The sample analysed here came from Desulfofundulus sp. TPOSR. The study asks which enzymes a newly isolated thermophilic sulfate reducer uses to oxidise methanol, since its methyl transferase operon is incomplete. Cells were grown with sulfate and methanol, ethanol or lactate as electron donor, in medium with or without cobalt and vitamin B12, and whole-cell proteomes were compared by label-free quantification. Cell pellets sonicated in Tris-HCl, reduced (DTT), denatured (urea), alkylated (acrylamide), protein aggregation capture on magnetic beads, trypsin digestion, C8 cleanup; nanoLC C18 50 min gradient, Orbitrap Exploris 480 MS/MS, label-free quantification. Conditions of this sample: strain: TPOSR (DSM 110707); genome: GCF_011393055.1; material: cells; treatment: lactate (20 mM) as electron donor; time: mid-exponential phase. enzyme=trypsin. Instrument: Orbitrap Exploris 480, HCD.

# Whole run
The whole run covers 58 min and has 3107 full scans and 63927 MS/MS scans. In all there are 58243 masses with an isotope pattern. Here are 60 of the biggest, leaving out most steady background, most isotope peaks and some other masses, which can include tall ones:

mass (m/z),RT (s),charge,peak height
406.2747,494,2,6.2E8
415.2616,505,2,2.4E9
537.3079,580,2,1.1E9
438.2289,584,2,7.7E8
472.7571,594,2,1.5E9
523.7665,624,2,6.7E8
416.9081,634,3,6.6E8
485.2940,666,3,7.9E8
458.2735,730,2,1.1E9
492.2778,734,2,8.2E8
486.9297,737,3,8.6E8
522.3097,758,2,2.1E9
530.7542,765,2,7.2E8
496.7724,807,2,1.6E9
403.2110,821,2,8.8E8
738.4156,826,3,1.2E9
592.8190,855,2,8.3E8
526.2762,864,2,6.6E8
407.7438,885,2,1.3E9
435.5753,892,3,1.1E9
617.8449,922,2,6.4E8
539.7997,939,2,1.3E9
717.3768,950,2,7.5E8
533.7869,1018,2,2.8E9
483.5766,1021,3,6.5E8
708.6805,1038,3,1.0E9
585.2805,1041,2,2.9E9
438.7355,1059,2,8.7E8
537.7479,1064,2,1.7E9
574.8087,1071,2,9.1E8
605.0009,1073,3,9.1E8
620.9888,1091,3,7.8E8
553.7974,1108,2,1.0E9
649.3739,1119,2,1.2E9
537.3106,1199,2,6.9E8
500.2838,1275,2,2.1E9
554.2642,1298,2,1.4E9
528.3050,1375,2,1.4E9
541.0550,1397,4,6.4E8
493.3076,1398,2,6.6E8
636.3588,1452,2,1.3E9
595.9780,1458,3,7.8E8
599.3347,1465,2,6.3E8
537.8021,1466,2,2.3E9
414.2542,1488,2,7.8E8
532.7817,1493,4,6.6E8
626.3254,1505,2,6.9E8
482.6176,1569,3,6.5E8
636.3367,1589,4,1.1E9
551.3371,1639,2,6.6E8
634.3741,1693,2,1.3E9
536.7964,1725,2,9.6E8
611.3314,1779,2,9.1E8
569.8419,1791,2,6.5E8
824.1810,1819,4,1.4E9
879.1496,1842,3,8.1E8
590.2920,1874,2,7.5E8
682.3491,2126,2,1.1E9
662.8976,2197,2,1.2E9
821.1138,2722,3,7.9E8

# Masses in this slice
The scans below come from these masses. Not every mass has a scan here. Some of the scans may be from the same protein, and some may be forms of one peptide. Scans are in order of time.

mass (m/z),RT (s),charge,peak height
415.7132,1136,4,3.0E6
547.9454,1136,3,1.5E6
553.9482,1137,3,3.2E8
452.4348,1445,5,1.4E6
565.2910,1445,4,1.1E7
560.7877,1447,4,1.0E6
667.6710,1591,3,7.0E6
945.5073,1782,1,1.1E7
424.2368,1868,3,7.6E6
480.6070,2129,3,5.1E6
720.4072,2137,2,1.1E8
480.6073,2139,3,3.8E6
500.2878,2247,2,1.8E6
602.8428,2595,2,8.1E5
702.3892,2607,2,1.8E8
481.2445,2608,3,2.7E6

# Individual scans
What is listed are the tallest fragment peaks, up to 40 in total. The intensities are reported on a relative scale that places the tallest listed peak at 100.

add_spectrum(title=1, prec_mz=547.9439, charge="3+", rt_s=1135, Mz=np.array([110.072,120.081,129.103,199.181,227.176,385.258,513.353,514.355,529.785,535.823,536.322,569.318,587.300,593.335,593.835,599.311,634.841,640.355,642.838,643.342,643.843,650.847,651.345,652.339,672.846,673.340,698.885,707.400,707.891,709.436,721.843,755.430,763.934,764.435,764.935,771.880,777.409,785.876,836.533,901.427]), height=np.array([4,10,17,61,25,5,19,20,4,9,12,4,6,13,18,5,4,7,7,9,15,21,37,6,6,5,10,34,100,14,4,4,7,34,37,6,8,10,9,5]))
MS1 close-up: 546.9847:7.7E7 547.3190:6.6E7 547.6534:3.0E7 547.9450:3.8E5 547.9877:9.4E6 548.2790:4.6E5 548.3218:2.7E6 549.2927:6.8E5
Candidate sequences: {"VT(-18.01)DFSSFVHAHREK": "unlikely, 20%", "VTD(-18.01)FSSFVHAHREK": "unlikely, 20%", "anything else": "possible, 60%"}
From: Iron-sulfur cluster-binding protein (SAMN02745219_00336, A0A1M6B7J8, Desulfofundulus thermosubterraneus), if the peptide is right
Annotation, assuming the first: imm(H) = 110.072, imm(F) = 120.081, y1-H2O = 129.103, y4 = 569.318, y10^2 = 599.311, y5 = 640.355, y11^2 = 672.846, y12-NH3^2 = 721.843, y13^2 = 771.880, y6 = 777.409

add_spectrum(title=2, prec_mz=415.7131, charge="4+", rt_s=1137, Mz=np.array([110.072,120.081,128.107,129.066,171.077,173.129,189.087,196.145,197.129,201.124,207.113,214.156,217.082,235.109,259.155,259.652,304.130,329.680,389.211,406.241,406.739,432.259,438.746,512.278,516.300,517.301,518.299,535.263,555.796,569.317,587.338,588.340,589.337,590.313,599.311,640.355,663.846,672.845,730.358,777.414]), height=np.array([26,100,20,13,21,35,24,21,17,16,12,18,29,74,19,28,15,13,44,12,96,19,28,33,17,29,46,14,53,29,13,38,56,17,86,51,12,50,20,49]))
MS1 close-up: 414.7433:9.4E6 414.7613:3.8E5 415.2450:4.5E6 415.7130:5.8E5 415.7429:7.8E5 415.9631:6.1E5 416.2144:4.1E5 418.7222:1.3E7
Candidate sequences: {"VTDFSSFVHAHREK": "confident, 99%"}
From: Iron-sulfur cluster-binding protein (SAMN02745219_00336, A0A1M6B7J8, Desulfofundulus thermosubterraneus)
Annotation: imm(H) = 110.072, imm(F) = 120.081, a2 = 173.129, internal TD-CO = 189.087, b2 = 201.124, internal FS-CO = 207.113, internal TD = 217.082, internal FS = 235.109, y6^2 = 389.211, y3 = 432.259, y7^2 = 438.746, y8^2 = 512.278, y9^2 = 555.796, y4 = 569.317, y10^2 = 599.311, y5 = 640.355, y11-H2O^2 = 663.846, y11^2 = 672.845, y12^2 = 730.358, y6 = 777.414

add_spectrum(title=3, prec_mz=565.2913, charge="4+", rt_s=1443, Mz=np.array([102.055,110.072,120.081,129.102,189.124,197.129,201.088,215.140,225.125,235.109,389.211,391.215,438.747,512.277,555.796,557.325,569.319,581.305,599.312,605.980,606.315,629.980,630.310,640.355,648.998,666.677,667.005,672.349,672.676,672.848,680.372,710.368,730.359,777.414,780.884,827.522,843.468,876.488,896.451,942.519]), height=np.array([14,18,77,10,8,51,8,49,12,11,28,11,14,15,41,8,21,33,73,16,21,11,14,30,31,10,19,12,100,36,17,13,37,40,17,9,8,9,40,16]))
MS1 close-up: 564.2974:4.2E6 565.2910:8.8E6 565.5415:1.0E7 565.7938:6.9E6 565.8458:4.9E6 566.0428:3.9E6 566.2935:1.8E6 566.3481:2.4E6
Against scan 2, the neutral mass is about 598.31 Da heavier. Recurring here: that scan's y5, y6, y6^2, y7^2, y8^2, y9^2, y11^2 and y12^2.
Candidate sequences: {"ELAERVTDFSSFVHAHREK": "confident, 99%"}
From: Iron-sulfur cluster-binding protein (SAMN02745219_00336, A0A1M6B7J8, Desulfofundulus thermosubterraneus)
Annotation: a1 = 102.055, imm(H) = 110.072, imm(F) = 120.081, y1-H2O = 129.102, internal AE = 201.088, a2 = 215.140, b2-H2O = 225.125, internal FS = 235.109, y6^2 = 389.211, b7-H2O^2 = 391.215, y7^2 = 438.747, y8^2 = 512.277, y9^2 = 555.796, y4 = 569.319, b5-H2O = 581.305, b5 = 599.312, y15^3 = 605.980, y15^3+i = 606.315, y5 = 640.355, y16^3 = 648.998, y17^3 = 672.676, y11^2 = 672.848, b6-H2O = 680.372, y18^3 = 710.368, y12^2 = 730.359, y6 = 777.414, y13^2 = 780.884, y7 = 876.488, b8-H2O = 896.451

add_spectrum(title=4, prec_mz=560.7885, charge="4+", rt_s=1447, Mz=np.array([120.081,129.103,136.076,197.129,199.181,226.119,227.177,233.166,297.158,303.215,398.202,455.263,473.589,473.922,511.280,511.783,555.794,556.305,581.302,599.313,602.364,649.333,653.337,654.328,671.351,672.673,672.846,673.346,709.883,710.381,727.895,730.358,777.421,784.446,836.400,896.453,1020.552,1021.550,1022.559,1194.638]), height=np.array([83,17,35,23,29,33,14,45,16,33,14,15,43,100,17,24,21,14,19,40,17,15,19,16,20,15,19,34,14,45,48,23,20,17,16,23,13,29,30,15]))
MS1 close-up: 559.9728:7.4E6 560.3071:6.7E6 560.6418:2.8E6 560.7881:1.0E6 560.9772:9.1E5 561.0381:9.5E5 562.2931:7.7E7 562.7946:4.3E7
Compared with scan 3, this peptide measures about 18.01 Da lighter. Recurring here: scan 3's y6, y9^2, y11^2, y12^2, y17^3 and y18^3. Shifted by that mass: scan 3's b5 to 581.302.
Candidate sequences: {"(-18.01)-ELAERVTDFSSFVHAHREK": "likely, 80%", "anything else": "unlikely, 20%"}
From: Iron-sulfur cluster-binding protein (SAMN02745219_00336, A0A1M6B7J8, Desulfofundulus thermosubterraneus), if the peptide is right
Annotation: imm(F) = 120.081, y1-H2O = 129.103, a2 = 197.129, y9^2 = 555.794, b5 = 581.302, y10^2 = 599.313, y17^3 = 672.673, y11^2 = 672.846, y18^3 = 710.381, y12^2 = 730.358, y6 = 777.421, b15^2 = 836.400, b8 = 896.453

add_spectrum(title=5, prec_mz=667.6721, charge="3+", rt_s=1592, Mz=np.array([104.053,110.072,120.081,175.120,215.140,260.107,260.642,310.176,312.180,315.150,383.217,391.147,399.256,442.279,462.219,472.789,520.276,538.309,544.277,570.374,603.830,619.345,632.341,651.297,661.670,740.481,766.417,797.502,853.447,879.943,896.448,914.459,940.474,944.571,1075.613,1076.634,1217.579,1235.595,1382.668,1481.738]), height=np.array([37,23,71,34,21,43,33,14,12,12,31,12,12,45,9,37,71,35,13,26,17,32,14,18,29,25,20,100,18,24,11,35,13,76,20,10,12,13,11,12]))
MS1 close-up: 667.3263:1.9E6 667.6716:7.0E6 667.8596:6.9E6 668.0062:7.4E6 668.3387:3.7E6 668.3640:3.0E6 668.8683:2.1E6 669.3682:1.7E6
Compared with scan 3, this peptide measures about 257.14 Da lighter. Moved by the same mass, divided by the ion's charge: that scan's y4 to 312.180 (y2 here), y5 to 383.217 (y3 here), y6 to 520.276 (y4 here), y6^2 to 260.642 (y4^2 here), y7 to 619.345 (y5 here).
Candidate sequences: {"ELAERVTDFSSFVHAHR": "confident, 99%"}
From: Iron-sulfur cluster-binding protein (SAMN02745219_00336, A0A1M6B7J8, Desulfofundulus thermosubterraneus)
Annotation: imm(H) = 110.072, imm(F) = 120.081, y1 = 175.120, a2 = 215.140, y4^2 = 260.642, y5^2 = 310.176, y2 = 312.180, y3 = 383.217, y4 = 520.276, y9^2 = 544.277, y5 = 619.345, prec-H2O^3 = 661.670, y6 = 766.417, y7 = 853.447, y15^2 = 879.943, b8-H2O = 896.448, b8 = 914.459, y8 = 940.474, b11-H2O = 1217.579, b11 = 1235.595, b12 = 1382.668, b13 = 1481.738
Apparently also in the isolation window: AGMMFGGIKPGLR (2+), giving b3 = 260.107, b4 = 391.147, y4 = 442.279, y5 = 570.374, y7 = 740.481, y8 = 797.502, y9 = 944.571, y10 = 1075.613

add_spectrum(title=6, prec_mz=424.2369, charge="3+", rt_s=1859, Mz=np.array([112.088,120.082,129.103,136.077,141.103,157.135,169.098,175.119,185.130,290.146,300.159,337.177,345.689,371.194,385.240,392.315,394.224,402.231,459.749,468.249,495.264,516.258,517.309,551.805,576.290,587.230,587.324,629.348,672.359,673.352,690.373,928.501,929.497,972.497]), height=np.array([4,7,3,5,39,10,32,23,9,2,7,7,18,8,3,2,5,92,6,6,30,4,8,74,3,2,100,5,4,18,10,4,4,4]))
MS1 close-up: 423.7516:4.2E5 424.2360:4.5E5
Candidate sequences: {"PAIADIPFRDR": "confident, 99%"}
From: Iron-sulfur cluster-binding protein (SAMN02745219_00336, A0A1M6B7J8, Desulfofundulus thermosubterraneus)
Annotation: imm(R-NH3) = 112.088, imm(F) = 120.082, a2 = 141.103, internal AI-CO = 157.135, b2 = 169.098, y1 = 175.119, internal AI = 185.130, y2 = 290.146, internal IAD = 300.159, y5-NH3^2 = 337.177, y5^2 = 345.689, internal AIAD = 371.194, y6^2 = 402.231, y7^2 = 459.749, b5 = 468.249, y8^2 = 495.264, internal PFRD = 516.258, y9^2 = 551.805, y4-NH3 = 576.290, y10^2 = 587.324, y5-H2O = 672.359, y5-NH3 = 673.352, y5 = 690.373, y8-NH3 = 972.497

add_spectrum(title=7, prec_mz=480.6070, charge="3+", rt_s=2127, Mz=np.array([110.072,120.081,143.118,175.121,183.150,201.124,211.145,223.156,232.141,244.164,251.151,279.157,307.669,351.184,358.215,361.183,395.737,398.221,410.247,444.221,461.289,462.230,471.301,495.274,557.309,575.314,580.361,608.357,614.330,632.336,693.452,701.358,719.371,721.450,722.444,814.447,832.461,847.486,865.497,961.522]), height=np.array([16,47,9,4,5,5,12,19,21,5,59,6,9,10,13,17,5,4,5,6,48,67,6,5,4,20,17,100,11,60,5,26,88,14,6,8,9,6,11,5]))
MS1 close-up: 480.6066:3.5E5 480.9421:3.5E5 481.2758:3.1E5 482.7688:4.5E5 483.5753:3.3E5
Candidate sequences: {"HLPLFLSGLTEGR": "confident, 99%"}
From: Iron-sulfur cluster-binding protein (SAMN02745219_00336, A0A1M6B7J8, Desulfofundulus thermosubterraneus)
Annotation: imm(H) = 110.072, imm(F) = 120.081, y1 = 175.121, internal LP-CO = 183.150, internal LS = 201.124, internal LP = 211.145, a2 = 223.156, y2 = 232.141, b2 = 251.151, y5-H2O^2 = 279.157, y6-H2O^2 = 307.669, y7-H2O^2 = 351.184, internal PLF = 358.215, y3 = 361.183, b7-H2O^2 = 395.737, y4-H2O = 444.221, b4 = 461.289, y4 = 462.230, internal LPLF = 471.301, y5-H2O = 557.309, y5 = 575.314, a5 = 580.361, b5 = 608.357, y6-H2O = 614.330, y6 = 632.336, a6 = 693.452, y7-H2O = 701.358, y7 = 719.371, b6 = 721.450, y8-H2O = 814.447, y8 = 832.461, b8-H2O = 847.486, b8 = 865.497, y9-H2O = 961.522

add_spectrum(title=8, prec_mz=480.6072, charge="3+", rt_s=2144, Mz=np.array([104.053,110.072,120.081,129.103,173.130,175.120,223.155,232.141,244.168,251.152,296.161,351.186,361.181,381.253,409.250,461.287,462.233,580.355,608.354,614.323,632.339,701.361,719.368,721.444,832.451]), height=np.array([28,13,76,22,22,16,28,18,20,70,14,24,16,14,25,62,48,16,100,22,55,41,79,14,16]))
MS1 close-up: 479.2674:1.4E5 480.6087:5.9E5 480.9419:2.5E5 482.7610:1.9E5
The same precursor as scan 7 and at about the same time. Shared peaks include scan 7's b6, y1, y2, y3, y4, y6, y7 and y8.
Candidate sequences: {"HLPLFLSGLTEGR": "confident, 99%"}
From: Iron-sulfur cluster-binding protein (SAMN02745219_00336, A0A1M6B7J8, Desulfofundulus thermosubterraneus)
Annotation: imm(H) = 110.072, imm(F) = 120.081, y1 = 175.120, a2 = 223.155, y2 = 232.141, b2 = 251.152, y7-H2O^2 = 351.186, y3 = 361.181, b4 = 461.287, y4 = 462.233, b5 = 608.354, y6-H2O = 614.323, y6 = 632.339, y7-H2O = 701.361, y7 = 719.368, b6 = 721.444, y8 = 832.451

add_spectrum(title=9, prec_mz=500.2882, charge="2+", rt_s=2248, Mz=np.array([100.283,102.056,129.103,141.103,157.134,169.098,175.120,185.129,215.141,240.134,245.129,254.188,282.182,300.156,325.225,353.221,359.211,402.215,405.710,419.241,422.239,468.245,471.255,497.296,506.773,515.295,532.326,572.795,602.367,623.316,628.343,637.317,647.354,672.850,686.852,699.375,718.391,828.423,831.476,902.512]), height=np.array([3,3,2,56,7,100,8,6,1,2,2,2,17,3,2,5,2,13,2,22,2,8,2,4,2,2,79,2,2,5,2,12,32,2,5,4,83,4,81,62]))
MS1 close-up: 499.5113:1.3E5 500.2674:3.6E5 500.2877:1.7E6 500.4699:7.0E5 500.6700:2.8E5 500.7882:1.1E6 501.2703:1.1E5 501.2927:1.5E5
Relative to scan 6, this peptide measures about 271.13 Da lighter. Shared peaks include scan 6's b2, b5 and y1. Moved by the same mass: scan 6's y5 to 419.241 (y3 here).
Candidate sequences: {"PAIADIPFR": "confident, 99%"}
From: Iron-sulfur cluster-binding protein (SAMN02745219_00336, A0A1M6B7J8, Desulfofundulus thermosubterraneus)
Annotation: a2 = 141.103, internal AI-CO = 157.134, b2 = 169.098, y1 = 175.120, internal AI = 185.129, internal PF = 245.129, a3 = 254.188, b3 = 282.182, internal IAD = 300.156, a4 = 325.225, b4 = 353.221, y3-NH3 = 402.215, y3 = 419.241, b5 = 468.245, y4-NH3 = 515.295, y4 = 532.326, y5 = 647.354, y6 = 718.391, y7 = 831.476, y8 = 902.512

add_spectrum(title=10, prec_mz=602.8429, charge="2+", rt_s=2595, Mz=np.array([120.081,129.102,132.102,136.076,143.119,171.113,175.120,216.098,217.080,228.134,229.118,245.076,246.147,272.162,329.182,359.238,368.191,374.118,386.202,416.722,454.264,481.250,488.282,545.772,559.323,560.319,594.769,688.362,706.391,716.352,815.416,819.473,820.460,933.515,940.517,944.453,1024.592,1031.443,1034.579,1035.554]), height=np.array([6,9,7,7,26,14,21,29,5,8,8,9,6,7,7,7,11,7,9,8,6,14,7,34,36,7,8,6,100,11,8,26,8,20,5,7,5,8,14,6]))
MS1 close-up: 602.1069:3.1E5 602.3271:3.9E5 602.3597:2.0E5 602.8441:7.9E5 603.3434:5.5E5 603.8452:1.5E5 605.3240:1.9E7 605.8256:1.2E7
Candidate sequences: {"GLTNIFAELAR": "confident, 99%"}
From: Iron-sulfur cluster-binding protein (SAMN02745219_00336, A0A1M6B7J8, Desulfofundulus thermosubterraneus)
Annotation: imm(F) = 120.081, a2 = 143.119, b2 = 171.113, y1 = 175.120, internal TN = 216.098, internal NI = 228.134, b3 = 272.162, internal LTN = 329.182, y3 = 359.238, b4-H2O = 368.191, b4 = 386.202, y4 = 488.282, y5 = 559.323, y6 = 706.391, y7 = 819.473, y8 = 933.515, y9 = 1034.579

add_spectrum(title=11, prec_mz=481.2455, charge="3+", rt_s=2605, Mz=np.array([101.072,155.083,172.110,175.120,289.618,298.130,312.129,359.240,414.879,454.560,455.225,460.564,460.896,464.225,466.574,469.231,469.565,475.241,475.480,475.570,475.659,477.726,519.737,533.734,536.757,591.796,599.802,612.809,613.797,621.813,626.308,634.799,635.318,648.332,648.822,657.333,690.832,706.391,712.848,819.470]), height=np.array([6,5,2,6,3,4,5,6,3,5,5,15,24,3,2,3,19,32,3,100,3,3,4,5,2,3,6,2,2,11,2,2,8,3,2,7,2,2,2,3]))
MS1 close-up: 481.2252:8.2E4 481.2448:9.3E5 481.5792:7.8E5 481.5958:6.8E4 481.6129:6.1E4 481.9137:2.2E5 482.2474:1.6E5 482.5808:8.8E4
Candidate sequences: unidentified

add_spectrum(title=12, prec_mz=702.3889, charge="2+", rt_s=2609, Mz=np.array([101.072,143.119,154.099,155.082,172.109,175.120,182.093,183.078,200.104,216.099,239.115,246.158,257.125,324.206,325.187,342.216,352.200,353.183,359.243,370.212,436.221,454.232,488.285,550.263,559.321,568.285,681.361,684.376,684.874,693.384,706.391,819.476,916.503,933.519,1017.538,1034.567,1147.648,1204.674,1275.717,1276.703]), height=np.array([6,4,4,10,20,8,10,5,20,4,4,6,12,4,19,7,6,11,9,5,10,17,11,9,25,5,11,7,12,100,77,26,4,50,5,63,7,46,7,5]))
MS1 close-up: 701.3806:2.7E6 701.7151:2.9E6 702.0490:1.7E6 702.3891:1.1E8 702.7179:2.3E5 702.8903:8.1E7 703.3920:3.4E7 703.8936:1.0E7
Compared with scan 10, this peptide measures about 199.09 Da heavier. Recurring here: that scan's y1, y3, y4, y5, y6, y7, y8 and y9. Shifted by that mass: that scan's b2 to 370.212 (b4 here).
Candidate sequences: {"QAGLTNIFAELAR": "confident, 99%"}
From: Iron-sulfur cluster-binding protein (SAMN02745219_00336, A0A1M6B7J8, Desulfofundulus thermosubterraneus)
Annotation: a1 = 101.072, a2 = 172.109, y1 = 175.120, b2-H2O = 182.093, b2-NH3 = 183.078, b2 = 200.104, internal TN = 216.099, b3-H2O = 239.115, y2 = 246.158, b3 = 257.125, y3-NH3 = 342.216, b4-H2O = 352.200, b4-NH3 = 353.183, y3 = 359.243, b4 = 370.212, b5-NH3 = 454.232, y4 = 488.285, y5 = 559.321, b7-NH3 = 681.361, prec-H2O^2 = 693.384, y6 = 706.391, y7 = 819.476, y8 = 933.519, y9-NH3 = 1017.538, y9 = 1034.567, y10 = 1147.648, y11 = 1204.674, y12 = 1275.717

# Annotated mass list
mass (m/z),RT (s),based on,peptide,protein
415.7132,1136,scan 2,VTDFSSFVHAHREK,Iron-sulfur cluster-binding protein (A0A1M6B7J8)
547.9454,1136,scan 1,VT(-18.01)DFSSFVHAHREK (only a guess),"Iron-sulfur cluster-binding protein (A0A1M6B7J8), if the peptide is right"
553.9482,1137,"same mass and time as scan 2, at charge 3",VTDFSSFVHAHREK,Iron-sulfur cluster-binding protein (A0A1M6B7J8)
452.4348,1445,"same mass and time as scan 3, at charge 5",ELAERVTDFSSFVHAHREK,Iron-sulfur cluster-binding protein (A0A1M6B7J8)
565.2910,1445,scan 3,ELAERVTDFSSFVHAHREK,Iron-sulfur cluster-binding protein (A0A1M6B7J8)
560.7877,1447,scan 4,(-18.01)-ELAERVTDFSSFVHAHREK (uncertain),"Iron-sulfur cluster-binding protein (A0A1M6B7J8), if the peptide is right"
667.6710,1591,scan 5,ELAERVTDFSSFVHAHR,Iron-sulfur cluster-binding protein (A0A1M6B7J8)
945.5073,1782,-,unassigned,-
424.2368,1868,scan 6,PAIADIPFRDR,Iron-sulfur cluster-binding protein (A0A1M6B7J8)
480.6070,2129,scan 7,HLPLFLSGLTEGR,Iron-sulfur cluster-binding protein (A0A1M6B7J8)
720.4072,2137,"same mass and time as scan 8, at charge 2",HLPLFLSGLTEGR,Iron-sulfur cluster-binding protein (A0A1M6B7J8)
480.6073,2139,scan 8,HLPLFLSGLTEGR,Iron-sulfur cluster-binding protein (A0A1M6B7J8)
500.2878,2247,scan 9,PAIADIPFR,Iron-sulfur cluster-binding protein (A0A1M6B7J8)
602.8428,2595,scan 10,GLTNIFAELAR,Iron-sulfur cluster-binding protein (A0A1M6B7J8)
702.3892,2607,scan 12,QAGLTNIFAELAR,Iron-sulfur cluster-binding protein (A0A1M6B7J8)
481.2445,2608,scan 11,unassigned,-

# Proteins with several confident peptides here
- Scans 2, 3, 5, 6, 7, 8, 9, 10 and 12: 8 peptides of Iron-sulfur cluster-binding protein (SAMN02745219_00336, A0A1M6B7J8, Desulfofundulus thermosubterraneus). These scans cover residues 434-446, 449-459, 518-530 and 575-593 of its 718 residues. Scans 1 and 4 may belong here too.